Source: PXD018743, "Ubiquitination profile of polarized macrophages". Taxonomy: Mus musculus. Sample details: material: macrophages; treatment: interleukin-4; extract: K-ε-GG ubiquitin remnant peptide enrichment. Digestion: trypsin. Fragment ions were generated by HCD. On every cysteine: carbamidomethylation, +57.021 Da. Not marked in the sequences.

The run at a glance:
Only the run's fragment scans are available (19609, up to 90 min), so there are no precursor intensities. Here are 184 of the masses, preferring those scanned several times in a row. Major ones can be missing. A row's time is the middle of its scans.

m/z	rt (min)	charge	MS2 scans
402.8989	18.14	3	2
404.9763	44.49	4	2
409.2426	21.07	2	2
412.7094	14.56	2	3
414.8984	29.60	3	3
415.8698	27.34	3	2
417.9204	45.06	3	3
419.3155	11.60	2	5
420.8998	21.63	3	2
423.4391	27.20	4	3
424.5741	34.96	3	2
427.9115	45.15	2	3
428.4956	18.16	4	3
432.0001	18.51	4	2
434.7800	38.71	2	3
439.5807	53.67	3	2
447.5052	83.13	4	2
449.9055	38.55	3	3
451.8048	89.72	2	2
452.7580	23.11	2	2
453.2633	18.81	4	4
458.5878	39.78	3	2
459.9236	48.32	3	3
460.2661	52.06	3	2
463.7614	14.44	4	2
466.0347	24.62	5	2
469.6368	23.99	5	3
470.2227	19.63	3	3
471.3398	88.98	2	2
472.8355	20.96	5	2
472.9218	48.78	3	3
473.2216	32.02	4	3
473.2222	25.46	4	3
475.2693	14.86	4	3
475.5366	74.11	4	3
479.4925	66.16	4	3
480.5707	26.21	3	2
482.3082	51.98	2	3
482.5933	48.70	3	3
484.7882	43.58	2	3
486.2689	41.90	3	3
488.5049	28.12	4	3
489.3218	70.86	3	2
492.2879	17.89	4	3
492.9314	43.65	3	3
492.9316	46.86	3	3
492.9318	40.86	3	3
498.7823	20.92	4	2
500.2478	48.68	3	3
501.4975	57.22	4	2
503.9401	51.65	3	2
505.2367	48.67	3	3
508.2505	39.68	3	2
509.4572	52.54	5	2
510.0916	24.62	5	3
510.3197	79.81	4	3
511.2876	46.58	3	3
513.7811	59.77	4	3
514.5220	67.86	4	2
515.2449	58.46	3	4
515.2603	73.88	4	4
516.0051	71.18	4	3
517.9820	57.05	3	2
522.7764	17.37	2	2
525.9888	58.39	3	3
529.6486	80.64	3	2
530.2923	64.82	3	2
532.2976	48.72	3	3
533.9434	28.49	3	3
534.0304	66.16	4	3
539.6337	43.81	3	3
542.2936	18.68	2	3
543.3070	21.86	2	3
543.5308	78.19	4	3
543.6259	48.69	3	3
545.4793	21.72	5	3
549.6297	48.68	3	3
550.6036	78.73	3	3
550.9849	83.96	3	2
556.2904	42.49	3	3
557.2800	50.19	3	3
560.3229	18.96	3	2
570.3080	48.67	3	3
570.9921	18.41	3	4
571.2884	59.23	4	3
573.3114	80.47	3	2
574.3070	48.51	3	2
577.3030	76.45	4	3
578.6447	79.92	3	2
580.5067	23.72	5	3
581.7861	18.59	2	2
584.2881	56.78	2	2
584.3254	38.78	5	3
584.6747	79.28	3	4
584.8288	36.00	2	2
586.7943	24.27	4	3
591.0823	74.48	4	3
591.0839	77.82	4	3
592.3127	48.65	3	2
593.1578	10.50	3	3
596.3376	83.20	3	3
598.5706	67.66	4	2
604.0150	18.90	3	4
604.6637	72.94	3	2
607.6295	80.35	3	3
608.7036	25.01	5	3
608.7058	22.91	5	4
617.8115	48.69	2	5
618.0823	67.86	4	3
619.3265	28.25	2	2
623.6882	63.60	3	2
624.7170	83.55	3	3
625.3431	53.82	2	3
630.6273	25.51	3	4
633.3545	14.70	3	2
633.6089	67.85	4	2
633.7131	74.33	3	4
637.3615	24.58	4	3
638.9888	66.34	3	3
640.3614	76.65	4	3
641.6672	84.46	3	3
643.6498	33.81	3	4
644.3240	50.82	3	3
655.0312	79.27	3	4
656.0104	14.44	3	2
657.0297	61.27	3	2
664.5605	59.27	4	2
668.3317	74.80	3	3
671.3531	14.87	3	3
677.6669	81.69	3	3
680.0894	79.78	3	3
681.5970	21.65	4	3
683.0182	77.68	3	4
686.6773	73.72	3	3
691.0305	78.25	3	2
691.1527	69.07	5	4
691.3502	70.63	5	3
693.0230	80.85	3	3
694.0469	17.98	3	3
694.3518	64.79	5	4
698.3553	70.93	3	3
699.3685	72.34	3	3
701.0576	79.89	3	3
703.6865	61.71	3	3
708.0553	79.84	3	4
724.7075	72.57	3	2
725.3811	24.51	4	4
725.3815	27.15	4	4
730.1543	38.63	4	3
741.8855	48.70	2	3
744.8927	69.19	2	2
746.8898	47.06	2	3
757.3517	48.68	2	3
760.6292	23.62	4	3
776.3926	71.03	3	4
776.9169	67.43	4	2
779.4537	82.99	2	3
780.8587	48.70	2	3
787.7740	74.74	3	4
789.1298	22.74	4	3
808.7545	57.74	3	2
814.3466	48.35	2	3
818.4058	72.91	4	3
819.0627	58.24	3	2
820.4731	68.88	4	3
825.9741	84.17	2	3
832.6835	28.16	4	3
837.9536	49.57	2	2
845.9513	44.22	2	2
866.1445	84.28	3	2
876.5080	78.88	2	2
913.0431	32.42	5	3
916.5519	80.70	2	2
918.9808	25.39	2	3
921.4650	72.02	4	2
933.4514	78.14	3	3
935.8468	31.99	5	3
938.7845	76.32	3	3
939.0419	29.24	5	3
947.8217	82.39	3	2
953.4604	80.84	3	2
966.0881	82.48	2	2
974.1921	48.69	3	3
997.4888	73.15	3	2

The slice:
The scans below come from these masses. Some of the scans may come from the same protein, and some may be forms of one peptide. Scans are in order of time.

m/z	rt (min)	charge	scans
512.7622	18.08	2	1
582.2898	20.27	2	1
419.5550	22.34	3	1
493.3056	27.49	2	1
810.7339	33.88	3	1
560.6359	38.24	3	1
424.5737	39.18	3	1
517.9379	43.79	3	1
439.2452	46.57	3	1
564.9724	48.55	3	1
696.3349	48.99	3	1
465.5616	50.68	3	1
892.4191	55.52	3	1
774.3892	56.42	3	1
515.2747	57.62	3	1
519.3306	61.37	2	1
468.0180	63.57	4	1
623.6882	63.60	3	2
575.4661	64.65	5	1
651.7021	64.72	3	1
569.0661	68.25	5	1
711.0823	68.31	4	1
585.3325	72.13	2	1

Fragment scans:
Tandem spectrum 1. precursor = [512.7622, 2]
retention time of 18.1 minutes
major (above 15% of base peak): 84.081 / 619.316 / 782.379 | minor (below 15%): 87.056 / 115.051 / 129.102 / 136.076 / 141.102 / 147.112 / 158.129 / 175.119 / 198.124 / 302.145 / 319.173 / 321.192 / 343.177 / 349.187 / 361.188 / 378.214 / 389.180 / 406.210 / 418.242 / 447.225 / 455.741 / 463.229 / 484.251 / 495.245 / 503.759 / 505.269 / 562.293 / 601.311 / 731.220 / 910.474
What each peak is: 87.056: internal GG-28 | 115.051: internal GG | 136.076: imm Y | 175.119: y1 | 302.145: y3-17 | 319.173: y3 | 378.214: a2 | 389.180: b2-17 | 406.210: b2 | 418.242: y4 | 463.229: b3 | 503.759: prec-18^2 | 505.269: y5 | 562.293: y6 | 601.311: y7-18 | 619.316: y7 | 782.379: y8
Possible peptides:
#1 K(gg)YGGSVGSR | 0.99

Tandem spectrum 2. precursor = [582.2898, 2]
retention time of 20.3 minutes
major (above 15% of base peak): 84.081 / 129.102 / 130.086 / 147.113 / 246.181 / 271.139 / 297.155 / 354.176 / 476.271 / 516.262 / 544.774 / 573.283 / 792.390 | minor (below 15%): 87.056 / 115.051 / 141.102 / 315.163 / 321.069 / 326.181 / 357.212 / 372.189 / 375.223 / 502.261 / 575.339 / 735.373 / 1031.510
What each peak is: 84.081: imm K-17 | 129.102: y1-18 | 130.086: y1-17 | 147.113: y1 | 246.181: y2 | 354.176: b2-18 | 357.212: y3-18 | 372.189: b2 | 375.223: y3 | 476.271: y4 | 573.283: prec-18^2 | 575.339: y5 | 735.373: y6 | 792.390: y7
Possible peptides:
#1 EK(gg)GCVTEVK | 0.99

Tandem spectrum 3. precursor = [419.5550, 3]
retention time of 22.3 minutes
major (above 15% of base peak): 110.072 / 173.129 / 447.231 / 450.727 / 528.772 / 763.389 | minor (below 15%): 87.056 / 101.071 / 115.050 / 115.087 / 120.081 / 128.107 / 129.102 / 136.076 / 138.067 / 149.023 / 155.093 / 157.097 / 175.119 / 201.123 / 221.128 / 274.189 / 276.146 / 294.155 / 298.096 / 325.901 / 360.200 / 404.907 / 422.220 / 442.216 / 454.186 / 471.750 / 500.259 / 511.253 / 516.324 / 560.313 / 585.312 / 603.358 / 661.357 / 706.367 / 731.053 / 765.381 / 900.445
What each peak is: 110.072: imm H | 129.102: internal GV-28 | 157.097: internal GV | 173.129: a2 | 175.119: y1 | 201.123: b2 | 274.189: y2 | 294.155: internal GVH | 298.096: internal HC | 442.216: y6-17^2 | 450.727: y6^2 | 454.186: internal GVHC | 500.259: y7^2 | 516.324: y3 | 528.772: y8^2 | 585.312: y9^2 | 603.358: y4 | 763.389: y5 | 900.445: y6
Possible peptides:
#1 SLGVHCSK(gg)VR | 0.99

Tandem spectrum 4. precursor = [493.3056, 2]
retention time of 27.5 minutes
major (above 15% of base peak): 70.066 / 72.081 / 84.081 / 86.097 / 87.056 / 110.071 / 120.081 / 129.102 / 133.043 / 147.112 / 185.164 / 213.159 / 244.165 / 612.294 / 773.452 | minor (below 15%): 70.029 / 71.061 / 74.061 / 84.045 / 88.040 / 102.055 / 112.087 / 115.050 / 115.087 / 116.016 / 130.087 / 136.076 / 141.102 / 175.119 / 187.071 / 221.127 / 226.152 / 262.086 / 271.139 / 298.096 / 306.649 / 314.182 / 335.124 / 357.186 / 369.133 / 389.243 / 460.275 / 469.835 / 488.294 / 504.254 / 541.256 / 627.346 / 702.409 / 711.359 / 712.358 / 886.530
What each peak is: 72.081: imm V | 84.045: imm E-18 | 84.081: imm K-17 | 86.097: imm L/I | 102.055: imm E | 129.102: y1-18 | 130.087: y1-17 | 147.112: y1 | 185.164: a2 | 213.159: b2 | 314.182: internal AK(gg) | 389.243: y3 | 460.275: y4 | 702.409: y5 | 773.452: y6 | 886.530: y7
Possible peptides:
#1 VIAK(gg)ALEK | 0.95

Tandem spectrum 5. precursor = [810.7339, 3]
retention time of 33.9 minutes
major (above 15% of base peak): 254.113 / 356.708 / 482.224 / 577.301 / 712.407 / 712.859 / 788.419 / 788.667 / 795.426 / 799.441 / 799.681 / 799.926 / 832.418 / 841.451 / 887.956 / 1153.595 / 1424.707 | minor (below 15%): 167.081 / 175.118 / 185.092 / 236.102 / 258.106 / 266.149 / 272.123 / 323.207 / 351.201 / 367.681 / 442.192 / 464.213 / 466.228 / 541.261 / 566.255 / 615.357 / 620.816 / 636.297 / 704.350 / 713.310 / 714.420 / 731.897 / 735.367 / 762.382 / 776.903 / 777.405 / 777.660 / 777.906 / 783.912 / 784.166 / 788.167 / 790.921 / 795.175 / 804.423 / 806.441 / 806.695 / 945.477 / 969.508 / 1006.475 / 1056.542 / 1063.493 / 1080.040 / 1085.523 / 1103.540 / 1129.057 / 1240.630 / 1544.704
What each peak is: 167.081: internal SP-18 | 175.118: y1 | 185.092: internal SP | 254.113: b3-18 | 258.106: internal QE | 266.149: internal PPA | 272.123: b3 | 351.201: internal PGPV | 356.708: y5^2 | 442.192: internal PSQE | 482.224: internal PPATD | 541.261: b6 | 577.301: y9^2 | 615.357: y4 | 620.816: y10^2 | 636.297: internal PSQEPP | 704.350: y12-17^2 | 712.407: y5 | 712.859: y12^2 | 841.451: y6 | 887.956: y16^2 | 945.477: y17^2 | 969.508: y7 | 1006.475: b11 | 1056.542: y8 | 1080.040: y20^2 | 1085.523: b12-18 | 1103.540: b12 | 1153.595: y9 | 1240.630: y10 | 1424.707: y12
Possible peptides:
#1 SSPPATDPGPVPSSPSQEPPTK(gg)R | 0.98

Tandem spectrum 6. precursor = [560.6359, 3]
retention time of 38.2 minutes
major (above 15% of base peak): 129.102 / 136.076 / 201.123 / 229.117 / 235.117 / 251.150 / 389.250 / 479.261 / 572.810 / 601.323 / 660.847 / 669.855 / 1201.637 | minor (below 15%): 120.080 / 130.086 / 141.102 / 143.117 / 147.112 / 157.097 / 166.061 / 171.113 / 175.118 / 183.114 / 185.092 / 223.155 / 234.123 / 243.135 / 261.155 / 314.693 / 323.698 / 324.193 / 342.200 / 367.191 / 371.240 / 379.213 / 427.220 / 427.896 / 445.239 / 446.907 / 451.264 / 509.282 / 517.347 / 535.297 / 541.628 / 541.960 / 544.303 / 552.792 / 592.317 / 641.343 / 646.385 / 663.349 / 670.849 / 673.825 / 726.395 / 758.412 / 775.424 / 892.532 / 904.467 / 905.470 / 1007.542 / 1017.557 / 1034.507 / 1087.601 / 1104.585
What each peak is: 129.102: y1-18 | 130.086: y1-17 | 147.112: y1 | 157.097: internal PS-28 | 185.092: internal PS | 201.123: a2 | 223.155: internal LH-28 | 229.117: b2 | 235.117: internal HP | 243.135: internal LE | 251.150: internal LH | 314.693: y4-18^2 | 323.698: y4^2 | 324.193: b3-18 | 342.200: b3 | 371.240: y2-18 | 379.213: y5-18^2 | 389.250: y2 | 427.220: internal PSLE | 446.907: y10^3 | 451.264: a4 | 479.261: b4 | 509.282: y7^2 | 517.347: y3 | 552.792: y8^2 | 592.317: y9-18^2 | 601.323: y9^2 | 646.385: y4 | 660.847: y10-18^2 | 663.349: b6 | 669.855: y10^2 | 726.395: y11^2 | 758.412: b7-18 | 775.424: y5 | 904.467: y6 | 905.470: b8 | 1017.557: y7 | 1034.507: b9 | 1104.585: y8 | 1201.637: y9
Possible peptides:
#1 DLLHPSLEEEKK(gg)K | 0.98

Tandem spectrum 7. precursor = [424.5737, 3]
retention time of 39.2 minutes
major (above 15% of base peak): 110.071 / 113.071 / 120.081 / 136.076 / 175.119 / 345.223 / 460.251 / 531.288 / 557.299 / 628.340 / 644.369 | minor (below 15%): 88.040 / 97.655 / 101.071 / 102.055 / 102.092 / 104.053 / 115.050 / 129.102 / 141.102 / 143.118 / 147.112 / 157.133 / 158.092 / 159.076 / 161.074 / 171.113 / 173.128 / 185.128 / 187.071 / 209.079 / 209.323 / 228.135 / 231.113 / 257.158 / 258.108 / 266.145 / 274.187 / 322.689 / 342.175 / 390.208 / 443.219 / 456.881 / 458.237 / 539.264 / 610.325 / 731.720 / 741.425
What each peak is: 88.040: imm D | 143.118: internal AV-28 | 157.133: internal AI-28 | 158.092: y1-17 | 159.076: internal AD-28 | 171.113: internal AV | 175.119: y1 | 185.128: internal AI | 187.071: internal AD | 228.135: internal GAV | 257.158: y2-17 | 258.108: internal ADA | 266.145: y5^2 | 274.187: y2 | 322.689: y6^2 | 345.223: y3 | 443.219: y4-17 | 458.237: b4 | 460.251: y4 | 531.288: y5 | 557.299: b5 | 610.325: b6-18 | 628.340: b6 | 644.369: y6 | 741.425: b7
Possible peptides:
#1 SK(gg)GAVAIADAVR | 0.99

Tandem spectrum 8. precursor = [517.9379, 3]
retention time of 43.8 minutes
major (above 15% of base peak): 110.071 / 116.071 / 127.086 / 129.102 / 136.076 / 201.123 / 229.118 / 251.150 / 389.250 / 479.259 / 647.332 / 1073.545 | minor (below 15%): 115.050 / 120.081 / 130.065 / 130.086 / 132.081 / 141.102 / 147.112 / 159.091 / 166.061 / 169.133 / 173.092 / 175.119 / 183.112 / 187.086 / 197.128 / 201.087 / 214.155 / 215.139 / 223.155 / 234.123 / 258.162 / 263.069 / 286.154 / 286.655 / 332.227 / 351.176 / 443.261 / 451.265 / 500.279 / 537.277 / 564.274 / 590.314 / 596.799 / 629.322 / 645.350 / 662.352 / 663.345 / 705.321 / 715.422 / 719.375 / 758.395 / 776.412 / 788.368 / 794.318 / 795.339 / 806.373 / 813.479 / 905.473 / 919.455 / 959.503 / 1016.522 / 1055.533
Against scan 6, the neutral mass is about 128.09 Da lighter. Shared peaks include that scan's b2, b4, b6, b8, y1 and y2. Moved by the same mass, divided by the ion's charge: that scan's y5 to 647.332 (y4 here), y9 to 1073.545 (y8 here), y9^2 to 537.277 (y8^2 here), y11^2 to 662.352 (y10^2 here).
What each peak is: 110.071: imm H | 129.102: y1-18 | 130.086: y1-17 | 147.112: y1 | 201.123: a2 | 223.155: internal LH-28 | 229.118: b2 | 251.150: internal LH | 389.250: y2 | 451.265: a4 | 479.259: b4 | 500.279: y3-18 | 537.277: y8^2 | 596.799: y9-18^2 | 629.322: y4-18 | 647.332: y4 | 662.352: y10^2 | 663.345: b6 | 905.473: b8 | 1055.533: y8-18 | 1073.545: y8
Possible peptides:
#1 DLLHPSLEEEK(gg)K | 0.99

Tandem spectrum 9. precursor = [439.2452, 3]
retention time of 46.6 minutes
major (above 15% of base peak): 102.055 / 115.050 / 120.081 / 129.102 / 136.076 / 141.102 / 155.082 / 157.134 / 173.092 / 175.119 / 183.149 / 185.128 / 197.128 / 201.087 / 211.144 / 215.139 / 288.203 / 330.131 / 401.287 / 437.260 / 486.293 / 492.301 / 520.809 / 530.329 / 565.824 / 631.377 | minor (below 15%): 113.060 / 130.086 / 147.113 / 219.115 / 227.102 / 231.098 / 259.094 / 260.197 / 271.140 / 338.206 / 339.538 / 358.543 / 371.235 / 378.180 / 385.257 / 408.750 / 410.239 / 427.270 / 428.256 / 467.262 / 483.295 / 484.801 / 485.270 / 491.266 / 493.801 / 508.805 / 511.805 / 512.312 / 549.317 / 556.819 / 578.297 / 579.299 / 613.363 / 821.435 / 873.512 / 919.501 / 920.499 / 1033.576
What each peak is: 102.055: imm E | 173.092: a2 | 175.119: y1 | 201.087: b2 | 231.098: internal TE | 259.094: internal EE | 288.203: y2 | 330.131: b3 | 401.287: y3 | 428.256: y6-18^2 | 437.260: y6^2 | 467.262: internal ELK(gg)-18 | 484.801: y7-18^2 | 485.270: internal ELK(gg) | 493.801: y7^2 | 530.329: y4 | 549.317: y8-18^2 | 613.363: y5-18 | 631.377: y5 | 873.512: y6
Possible peptides:
#1 AEELK(gg)TELLR | 0.99

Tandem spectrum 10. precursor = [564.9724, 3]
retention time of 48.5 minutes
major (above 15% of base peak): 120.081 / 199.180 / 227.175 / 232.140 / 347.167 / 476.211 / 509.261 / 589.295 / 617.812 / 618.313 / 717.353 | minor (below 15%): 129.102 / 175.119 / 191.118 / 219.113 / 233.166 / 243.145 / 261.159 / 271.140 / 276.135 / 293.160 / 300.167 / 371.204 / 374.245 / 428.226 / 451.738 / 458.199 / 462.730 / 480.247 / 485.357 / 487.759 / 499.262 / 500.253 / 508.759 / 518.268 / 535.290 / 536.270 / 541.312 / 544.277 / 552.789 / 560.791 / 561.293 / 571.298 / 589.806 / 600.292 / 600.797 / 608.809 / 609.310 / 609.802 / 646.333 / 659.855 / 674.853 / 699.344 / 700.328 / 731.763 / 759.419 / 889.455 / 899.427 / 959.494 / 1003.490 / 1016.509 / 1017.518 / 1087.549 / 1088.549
What each peak is: none
Possible peptides: unknown

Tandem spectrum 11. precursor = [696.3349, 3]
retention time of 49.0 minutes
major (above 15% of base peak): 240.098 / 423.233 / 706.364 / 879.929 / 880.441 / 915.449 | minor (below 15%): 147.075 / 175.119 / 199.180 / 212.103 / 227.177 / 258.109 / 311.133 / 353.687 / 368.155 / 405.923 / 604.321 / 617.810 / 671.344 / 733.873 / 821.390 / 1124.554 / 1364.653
What each peak is: 175.119: y1 | 240.098: b2-18 | 258.109: b2 | 311.133: b3-18 | 353.687: y5^2 | 368.155: b4-18 | 423.233: y3 | 706.364: y5 | 821.390: y6 | 879.929: y14^2 | 915.449: y15^2 | 1364.653: y10
Possible peptides:
#1 EQAGVTHSVDK(gg)DPWTFR | 0.90

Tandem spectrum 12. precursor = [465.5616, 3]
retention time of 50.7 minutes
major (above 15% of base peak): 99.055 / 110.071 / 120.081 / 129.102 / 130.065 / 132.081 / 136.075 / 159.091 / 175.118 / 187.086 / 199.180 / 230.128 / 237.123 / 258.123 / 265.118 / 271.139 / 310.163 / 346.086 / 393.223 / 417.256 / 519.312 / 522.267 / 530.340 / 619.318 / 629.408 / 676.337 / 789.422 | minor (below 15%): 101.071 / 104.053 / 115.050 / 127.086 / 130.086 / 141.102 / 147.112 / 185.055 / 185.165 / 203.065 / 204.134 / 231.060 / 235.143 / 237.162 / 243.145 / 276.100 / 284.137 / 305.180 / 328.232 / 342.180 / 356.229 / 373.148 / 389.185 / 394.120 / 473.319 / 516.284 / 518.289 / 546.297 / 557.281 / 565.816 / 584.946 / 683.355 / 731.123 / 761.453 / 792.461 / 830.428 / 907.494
What each peak is: 136.075: imm Y | 159.091: imm W | 175.118: y1 | 230.128: a2 | 258.123: b2 | 346.086: internal DDD | 373.148: b3 | 394.120: internal DDY | 417.256: y2 | 530.340: y3 | 629.408: y4 | 907.494: y6
Possible peptides:
#1 AWDDDYVLK(gg)R | 0.99

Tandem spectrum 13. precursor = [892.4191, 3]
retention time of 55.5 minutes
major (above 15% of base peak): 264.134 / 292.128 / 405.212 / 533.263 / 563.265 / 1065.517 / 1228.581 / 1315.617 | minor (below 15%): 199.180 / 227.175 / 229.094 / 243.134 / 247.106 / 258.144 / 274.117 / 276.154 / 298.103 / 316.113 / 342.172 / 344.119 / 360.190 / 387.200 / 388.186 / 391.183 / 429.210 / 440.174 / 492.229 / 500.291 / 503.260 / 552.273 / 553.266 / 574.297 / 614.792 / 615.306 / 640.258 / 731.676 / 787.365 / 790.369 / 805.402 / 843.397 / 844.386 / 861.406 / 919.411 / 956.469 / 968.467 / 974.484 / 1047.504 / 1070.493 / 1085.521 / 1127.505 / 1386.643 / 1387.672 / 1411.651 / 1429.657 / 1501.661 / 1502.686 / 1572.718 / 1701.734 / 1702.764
What each peak is: 199.180: internal II-28 | 227.175: internal II | 229.094: internal NGG | 243.134: internal IE | 258.144: y2-18 | 264.134: a2 | 274.117: b2-18 | 276.154: y2 | 292.128: b2 | 298.103: internal EAD-18 | 316.113: internal EAD | 344.119: internal DNGG | 387.200: b3-18 | 388.186: b3-17 | 391.183: y3 | 405.212: b3 | 492.229: y4 | 500.291: b4-18 | 503.260: internal PYK(gg) | 533.263: y8^2 | 563.265: y5 | 574.297: internal PYK(gg)A | 614.792: y9^2 | 615.306: b5-18 | 787.365: b7-17 | 790.369: internal PYK(gg)ATD | 805.402: y6 | 843.397: b8-18 | 844.386: b8-17 | 861.406: b8 | 956.469: b9-18 | 968.467: y7 | 974.484: b9 | 1047.504: y8-18 | 1065.517: y8 | 1085.521: b10-18 | 1127.505: y20-17^2 | 1228.581: y9 | 1315.617: y10 | 1386.643: y11 | 1429.657: b14-18 | 1501.661: y12 | 1572.718: y13 | 1701.734: y14
Possible peptides:
#1 QYIIDNGGIEADASYPYK(gg)ATDEK | 0.99

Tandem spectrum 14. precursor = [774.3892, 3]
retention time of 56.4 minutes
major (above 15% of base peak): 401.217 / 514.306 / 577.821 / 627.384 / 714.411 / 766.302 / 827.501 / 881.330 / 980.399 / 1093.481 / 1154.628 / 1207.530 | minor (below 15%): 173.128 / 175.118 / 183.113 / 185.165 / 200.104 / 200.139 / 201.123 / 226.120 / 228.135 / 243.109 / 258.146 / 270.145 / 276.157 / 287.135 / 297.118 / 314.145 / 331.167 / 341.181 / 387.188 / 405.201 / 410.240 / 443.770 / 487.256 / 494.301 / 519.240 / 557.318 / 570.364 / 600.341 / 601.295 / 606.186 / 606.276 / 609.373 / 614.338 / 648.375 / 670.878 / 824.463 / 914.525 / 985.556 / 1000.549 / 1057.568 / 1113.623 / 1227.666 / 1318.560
What each peak is: 173.128: internal IS-28 | 183.113: internal IS-18 | 200.104: internal AQ | 200.139: internal NL-28 | 201.123: internal IS | 228.135: internal NL | 243.109: internal QN | 258.146: y2-18 | 276.157: y2 | 287.135: internal SAQ | 314.145: internal AQN | 387.188: y3-18 | 401.217: b3 | 405.201: y3 | 514.306: b4 | 519.240: y4 | 557.318: b10^2 | 606.276: y5 | 609.373: b5-18 | 614.338: b11^2 | 627.384: b5 | 670.878: b12^2 | 714.411: b6 | 766.302: y6 | 827.501: b7 | 881.330: y7 | 914.525: b8 | 980.399: y8 | 985.556: b9 | 1093.481: y9 | 1113.623: b10 | 1207.530: y10 | 1227.666: b11 | 1318.560: y11-17
Possible peptides:
#1 TGK(gg)LISLSAQNLVDCSNEEK via the M+1 peak | 0.99

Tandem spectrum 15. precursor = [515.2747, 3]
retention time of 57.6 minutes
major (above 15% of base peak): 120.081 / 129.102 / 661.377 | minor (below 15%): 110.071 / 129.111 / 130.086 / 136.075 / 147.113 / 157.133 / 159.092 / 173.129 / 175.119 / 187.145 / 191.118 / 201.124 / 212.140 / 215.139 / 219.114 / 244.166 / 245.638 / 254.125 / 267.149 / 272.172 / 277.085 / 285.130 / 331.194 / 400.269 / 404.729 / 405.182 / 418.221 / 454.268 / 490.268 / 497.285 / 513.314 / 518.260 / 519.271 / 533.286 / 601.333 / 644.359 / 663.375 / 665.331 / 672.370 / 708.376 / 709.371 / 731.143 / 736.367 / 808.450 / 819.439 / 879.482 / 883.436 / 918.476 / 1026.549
What each peak is: 120.081: imm F | 129.102: y1-18 | 130.086: y1-17 | 147.113: y1 | 191.118: internal FA-28 | 212.140: b2-64 | 219.114: internal FA | 244.166: y2 | 277.085: internal M(ox)E | 331.194: y5^2 | 400.269: y3 | 404.729: y6^2 | 405.182: b3 | 418.221: internal FNR | 454.268: b4-64 | 490.268: a4 | 497.285: y4-17 | 518.260: b4 | 601.333: b5-64 | 644.359: y5-17 | 661.377: y5 | 665.331: b5 | 672.370: b6-64 | 708.376: a6 | 736.367: b6 | 808.450: y6 | 819.439: b7-64 | 879.482: y7 | 883.436: b7 | 1026.549: y8
Possible peptides:
#1 KM(ox)EIFAFFNRPK | 0.99

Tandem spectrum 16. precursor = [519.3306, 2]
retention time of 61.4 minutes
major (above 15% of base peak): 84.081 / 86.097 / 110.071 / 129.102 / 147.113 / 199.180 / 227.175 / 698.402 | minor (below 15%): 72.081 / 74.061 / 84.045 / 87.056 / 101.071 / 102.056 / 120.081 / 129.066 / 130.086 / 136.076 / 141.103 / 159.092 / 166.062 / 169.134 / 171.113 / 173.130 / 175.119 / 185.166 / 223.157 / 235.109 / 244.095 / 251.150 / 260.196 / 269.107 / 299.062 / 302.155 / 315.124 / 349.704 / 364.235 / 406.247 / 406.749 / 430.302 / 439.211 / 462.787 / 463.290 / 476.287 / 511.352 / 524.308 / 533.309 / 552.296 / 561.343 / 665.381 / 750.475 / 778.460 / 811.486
What each peak is: 84.081: imm K-17 | 86.097: imm L/I | 110.071: imm H | 129.102: y1-18 | 130.086: y1-17 | 147.113: y1 | 171.113: internal GL | 199.180: a2 | 223.157: internal IH-28 | 227.175: b2 | 251.150: internal IH | 260.196: y2 | 269.107: internal HM | 302.155: internal MGL | 349.704: y6^2 | 364.235: internal LIH | 406.247: y7^2 | 406.749: y7^2 M+1 | 430.302: y4 | 439.211: internal IHMG | 462.787: y8^2 | 561.343: y5 | 665.381: b6 | 698.402: y6 | 778.460: b7 | 811.486: y7
Possible peptides:
#1 LLIHMGLLK | 0.99

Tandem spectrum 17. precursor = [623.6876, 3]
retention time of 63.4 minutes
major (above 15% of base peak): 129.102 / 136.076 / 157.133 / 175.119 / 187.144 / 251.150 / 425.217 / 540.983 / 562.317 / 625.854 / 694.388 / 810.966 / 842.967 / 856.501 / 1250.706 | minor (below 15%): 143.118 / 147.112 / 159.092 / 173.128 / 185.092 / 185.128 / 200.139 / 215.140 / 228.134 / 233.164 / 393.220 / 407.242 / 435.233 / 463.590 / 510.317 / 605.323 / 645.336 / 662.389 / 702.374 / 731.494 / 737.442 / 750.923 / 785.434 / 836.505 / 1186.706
What each peak is: 157.133: a2 | 175.119: y1 | 185.128: b2 | 435.233: internal PSLH | 510.317: y4 | 562.317: y15^3 | 625.854: y11^2 | 662.389: y12-64^2 | 694.388: y12^2 | 737.442: y6 | 750.923: y13^2 | 785.434: y14-18^2 | 810.966: y15-64^2 | 836.505: y7 | 842.967: y15^2 | 1186.706: y11-64 | 1250.706: y11
Possible peptides:
#1 AIPSLHGPLM(ox)VLNHVVR | 0.99

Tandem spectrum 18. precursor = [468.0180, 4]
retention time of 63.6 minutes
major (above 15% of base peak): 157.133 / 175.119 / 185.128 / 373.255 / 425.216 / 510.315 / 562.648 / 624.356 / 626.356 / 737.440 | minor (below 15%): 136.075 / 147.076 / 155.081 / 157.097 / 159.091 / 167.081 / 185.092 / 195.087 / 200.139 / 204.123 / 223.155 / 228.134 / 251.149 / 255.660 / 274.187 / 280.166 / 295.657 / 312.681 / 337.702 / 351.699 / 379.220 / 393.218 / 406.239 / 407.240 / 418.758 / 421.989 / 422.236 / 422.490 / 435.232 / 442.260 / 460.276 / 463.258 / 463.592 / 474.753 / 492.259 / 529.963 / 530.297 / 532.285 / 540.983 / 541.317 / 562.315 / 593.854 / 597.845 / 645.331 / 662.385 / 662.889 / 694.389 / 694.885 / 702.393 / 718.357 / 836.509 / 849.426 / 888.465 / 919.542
Same neutral mass as scan 17, in a different charge state and at about the same time. Recurring here: scan 17's b2, y1, y4, y6, y7, y12^2 and y15^3.
What each peak is: 155.081: internal GP | 157.097: internal PS-28 | 157.133: a2 | 167.081: internal PS-18 | 175.119: y1 | 185.092: internal PS | 185.128: b2 | 195.087: internal HG | 200.139: internal LN-28 | 223.155: internal LH-28 | 228.134: internal LN | 251.149: internal LH | 255.660: y4^2 | 274.187: y2 | 312.681: y5^2 | 373.255: y3 | 418.758: y7^2 | 421.989: y15^4 | 435.232: internal PSLH | 463.258: y12^3 | 463.592: y12^3 M+1 | 492.259: internal PSLHG | 510.315: y4 | 529.963: y14^3 | 530.297: y14^3 M+1 | 562.315: y15^3 | 562.648: y15^3 M+1 | 624.356: y5 | 662.385: y12-64^2 | 662.889: y12-64^2 M+1 | 694.389: y12^2 | 737.440: y6 | 836.509: y7 | 919.542: y8-64
Possible peptides:
#1 AIPSLHGPLM(ox)VLNHVVR | 0.99

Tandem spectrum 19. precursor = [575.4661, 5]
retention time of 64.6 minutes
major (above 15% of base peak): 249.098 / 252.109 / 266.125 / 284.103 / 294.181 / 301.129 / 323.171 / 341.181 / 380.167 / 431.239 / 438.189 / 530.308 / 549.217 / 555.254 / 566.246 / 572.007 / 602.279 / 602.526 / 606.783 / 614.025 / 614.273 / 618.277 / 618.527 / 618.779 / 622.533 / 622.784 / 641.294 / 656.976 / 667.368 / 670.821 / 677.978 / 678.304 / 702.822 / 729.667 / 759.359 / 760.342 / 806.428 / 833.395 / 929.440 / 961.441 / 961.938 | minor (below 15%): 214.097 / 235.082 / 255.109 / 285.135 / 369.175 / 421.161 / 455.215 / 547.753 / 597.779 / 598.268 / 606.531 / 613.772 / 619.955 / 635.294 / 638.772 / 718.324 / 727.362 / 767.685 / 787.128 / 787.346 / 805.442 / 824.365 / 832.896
What each peak is: 294.181: y2 | 369.175: b4-18 | 380.167: internal NHQ | 431.239: y3 | 438.189: internal WNH | 530.308: y4 | 555.254: b5-18 | 566.246: internal WNHQ | 638.772: y9^2 | 641.294: y14^3 | 667.368: y5 | 670.821: y10-64^2 | 702.822: y10^2 | 727.362: y11-64^2 | 729.667: y16^3 | 759.359: y11^2 | 767.685: y17^3 | 824.365: b7 | 832.896: y12^2 | 833.395: y12^2 M+1 | 929.440: y14-64^2 | 961.441: y14^2 | 961.938: y14^2 M+1
Possible peptides:
#1 EGSIWNHQPCFLKDW(diox)EM(ox)HVHFK | 0.85

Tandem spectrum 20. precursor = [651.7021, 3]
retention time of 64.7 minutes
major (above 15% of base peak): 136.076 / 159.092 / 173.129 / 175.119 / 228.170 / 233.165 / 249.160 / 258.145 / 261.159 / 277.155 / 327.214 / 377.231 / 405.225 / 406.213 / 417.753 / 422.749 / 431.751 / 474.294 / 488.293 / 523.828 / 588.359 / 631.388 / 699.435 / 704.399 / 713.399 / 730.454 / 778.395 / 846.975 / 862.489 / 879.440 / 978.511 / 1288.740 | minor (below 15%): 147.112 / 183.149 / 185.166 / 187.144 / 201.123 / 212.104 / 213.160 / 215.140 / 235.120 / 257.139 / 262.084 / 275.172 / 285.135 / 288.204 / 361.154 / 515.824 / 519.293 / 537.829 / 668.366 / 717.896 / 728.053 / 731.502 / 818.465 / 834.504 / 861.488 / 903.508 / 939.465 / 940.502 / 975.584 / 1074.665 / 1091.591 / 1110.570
What each peak is: 136.076: imm Y | 147.112: y1 | 258.145: y2-17 | 275.172: y2 | 327.214: b3 | 361.154: internal VTC | 406.213: y3 | 422.749: b7-18^2 | 431.751: b7^2 | 488.293: b8^2 | 519.293: y4 | 537.829: b9^2 | 588.359: b10^2 | 668.366: b11^2 | 699.435: b6 | 717.896: b12^2 | 778.395: y6 | 834.504: a7 | 862.489: b7 | 879.440: y7 | 975.584: b8 | 978.511: y8 | 1074.665: b9 | 1091.591: y9
Possible peptides:
#1 LGRPFKYIVTCVIMQK | 0.90

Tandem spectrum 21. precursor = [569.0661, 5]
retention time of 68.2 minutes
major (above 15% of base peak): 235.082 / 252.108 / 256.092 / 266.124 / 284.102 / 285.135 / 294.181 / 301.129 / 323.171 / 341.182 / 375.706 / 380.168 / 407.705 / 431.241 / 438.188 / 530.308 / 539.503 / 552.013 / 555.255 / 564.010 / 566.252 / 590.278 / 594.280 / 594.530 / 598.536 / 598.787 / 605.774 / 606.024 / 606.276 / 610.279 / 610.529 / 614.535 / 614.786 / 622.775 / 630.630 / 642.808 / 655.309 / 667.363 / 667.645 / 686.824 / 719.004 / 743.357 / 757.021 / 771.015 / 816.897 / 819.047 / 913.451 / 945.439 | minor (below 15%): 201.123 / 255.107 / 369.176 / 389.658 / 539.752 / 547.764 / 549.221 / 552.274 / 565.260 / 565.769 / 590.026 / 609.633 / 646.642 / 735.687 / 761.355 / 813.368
Compared with scan 19, the neutral mass is about 32.00 Da lighter. The peaks in common include scan 19's y2, y3, y4 and y5. Shifted by that mass, divided by the ion's charge: that scan's y9^2 to 622.775, y10^2 to 686.824, y11^2 to 743.357, y12^2 to 816.897, y14^2 to 945.439.
What each peak is: 256.092: b3-18 | 294.181: y2 | 369.176: b4-18 | 375.706: y6-64^2 | 380.168: internal NHQ | 407.705: y6^2 | 431.241: y3 | 438.188: internal WNH | 530.308: y4 | 555.255: b5-18 | 565.260: y8^2 | 622.775: y9^2 | 630.630: y14^3 | 667.363: y5 | 686.824: y10^2 | 719.004: y16^3 | 743.357: y11^2 | 757.021: y17^3 | 816.897: y12^2 | 819.047: y18^3 | 945.439: y14^2
Possible peptides:
#1 EGSIWNHQPCFLKDWEM(ox)HVHFK | 0.99

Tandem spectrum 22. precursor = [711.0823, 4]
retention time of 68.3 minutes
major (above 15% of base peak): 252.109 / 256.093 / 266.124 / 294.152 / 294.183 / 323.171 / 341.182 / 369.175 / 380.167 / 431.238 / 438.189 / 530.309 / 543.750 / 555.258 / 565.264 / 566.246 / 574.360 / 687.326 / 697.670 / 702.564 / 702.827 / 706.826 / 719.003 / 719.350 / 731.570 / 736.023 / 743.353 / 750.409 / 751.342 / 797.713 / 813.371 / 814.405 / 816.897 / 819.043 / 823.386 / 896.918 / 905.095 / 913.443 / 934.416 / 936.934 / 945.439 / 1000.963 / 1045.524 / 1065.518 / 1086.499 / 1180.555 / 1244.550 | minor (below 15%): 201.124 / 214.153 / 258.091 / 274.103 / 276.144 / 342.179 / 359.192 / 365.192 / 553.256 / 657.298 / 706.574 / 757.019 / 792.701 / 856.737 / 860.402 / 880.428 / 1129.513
The same neutral mass as scan 21, at another charge and at about the same time. Shared peaks include scan 21's y3, y4, y8^2, y12^2, y14^2, y16^3, y17^3 and y18^3.
What each peak is: 256.093: b3-18 | 274.103: b3 | 294.183: y2 | 369.175: b4-18 | 380.167: internal NHQ | 431.238: y3 | 438.189: internal WNH | 530.309: y4 | 555.258: b5-18 | 565.264: y8^2 | 566.246: internal WNHQ | 706.574: prec-18^4 | 706.826: prec-17^4 | 719.003: y16^3 | 757.019: y17^3 | 814.405: y6 | 816.897: y12^2 | 819.043: y18^3 | 856.737: y19^3 | 896.918: y13^2 | 913.443: y14-64^2 | 934.416: b8-18 | 936.934: y14-17^2 | 945.439: y14^2 | 1000.963: y15-17^2 | 1065.518: y8-64 | 1129.513: y8 | 1180.555: y9-64 | 1244.550: y9
Possible peptides:
#1 EGSIWNHQPCFLKDWEM(ox)HVHFK | 0.99

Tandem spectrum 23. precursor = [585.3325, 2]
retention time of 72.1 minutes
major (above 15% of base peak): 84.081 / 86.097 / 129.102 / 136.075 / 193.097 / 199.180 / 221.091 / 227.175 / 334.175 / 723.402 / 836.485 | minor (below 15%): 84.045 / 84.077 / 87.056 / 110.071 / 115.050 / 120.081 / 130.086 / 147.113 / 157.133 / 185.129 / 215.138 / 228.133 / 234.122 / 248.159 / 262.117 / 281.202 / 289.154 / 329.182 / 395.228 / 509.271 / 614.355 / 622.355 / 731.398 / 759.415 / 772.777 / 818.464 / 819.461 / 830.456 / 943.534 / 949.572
What each peak is: 84.081: imm K-17 | 86.097: imm L/I | 87.056: imm N | 120.081: imm F | 129.102: y1-18 | 130.086: y1-17 | 136.075: imm Y | 147.113: y1 | 193.097: a2 | 199.180: internal LL-28 | 215.138: internal LT | 221.091: b2 | 227.175: internal LL | 228.133: internal LN | 234.122: internal NF-28 | 248.159: y2 | 262.117: internal NF | 329.182: internal TLN | 334.175: b3 | 395.228: y3 | 509.271: y4 | 622.355: y5 | 723.402: y6 | 819.461: y7-17 | 836.485: y7 | 949.572: y8
Possible peptides:
#1 GYLLTLNFTK | 0.99

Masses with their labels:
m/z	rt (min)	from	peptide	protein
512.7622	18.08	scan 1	K(gg)YGGSVGSR	Ubxn1
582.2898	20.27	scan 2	EK(gg)GCVTEVK	Ctss
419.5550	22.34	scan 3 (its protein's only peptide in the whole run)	SLGVHCSK(gg)VR	Acap3 (rests on one peptide)
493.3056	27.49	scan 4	VIAK(gg)ALEK	Rangap1
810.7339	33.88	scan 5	SSPPATDPGPVPSSPSQEPPTK(gg)R	Ubxn1
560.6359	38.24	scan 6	DLLHPSLEEEKK(gg)K	Rps27l
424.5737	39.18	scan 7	SK(gg)GAVAIADAVR	Rangap1
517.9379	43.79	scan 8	DLLHPSLEEEK(gg)K	Rps27l
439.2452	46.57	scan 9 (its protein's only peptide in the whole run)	AEELK(gg)TELLR	Stambp (rests on one peptide)
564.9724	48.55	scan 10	not assigned	-
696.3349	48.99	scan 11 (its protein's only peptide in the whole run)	EQAGVTHSVDK(gg)DPWTFR	Susd3 (rests on one peptide)
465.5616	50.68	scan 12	AWDDDYVLK(gg)R	Hectd1
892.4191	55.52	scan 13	QYIIDNGGIEADASYPYK(gg)ATDEK	Ctss
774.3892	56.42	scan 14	TGK(gg)LISLSAQNLVDCSNEEK via the M+1 peak	Ctss
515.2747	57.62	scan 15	KM(ox)EIFAFFNRPK	Rftn1
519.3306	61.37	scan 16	LLIHMGLLK	Rangap1
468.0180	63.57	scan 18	AIPSLHGPLM(ox)VLNHVVR	Rangap1
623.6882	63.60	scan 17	AIPSLHGPLM(ox)VLNHVVR	Rangap1
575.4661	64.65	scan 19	EGSIWNHQPCFLKDW(diox)EM(ox)HVHFK	Lman2
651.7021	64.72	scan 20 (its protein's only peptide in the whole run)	LGRPFKYIVTCVIMQK	Dynlt1 (rests on one peptide)
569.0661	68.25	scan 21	EGSIWNHQPCFLKDWEM(ox)HVHFK	Lman2
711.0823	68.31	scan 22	EGSIWNHQPCFLKDWEM(ox)HVHFK	Lman2
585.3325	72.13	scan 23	GYLLTLNFTK	Lamp1

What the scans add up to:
- Scans 1 and 5: 2 peptides of UBX domain-containing protein 1 (Ubxn1, Q922Y1). These scans cover residues 178-209 of its 297 residues.
- Scans 2, 13 and 14: 3 peptides of Cathepsin S (Ctss, O70370). These scans cover residues 131-139, 164-183 and 199-221 of its 340 residues.
- Scans 4, 7, 16, 17 and 18: 4 peptides of Ran GTPase-activating protein 1 (Rangap1, P46061). These scans cover residues 68-75, 278-289, 518-526 and 533-549 of its 589 residues.
- Scans 6 and 8: 2 peptides of Small ribosomal subunit protein eS27-like (Rps27l, Q6ZWY3). These scans cover residues 6-18 of its 84 residues.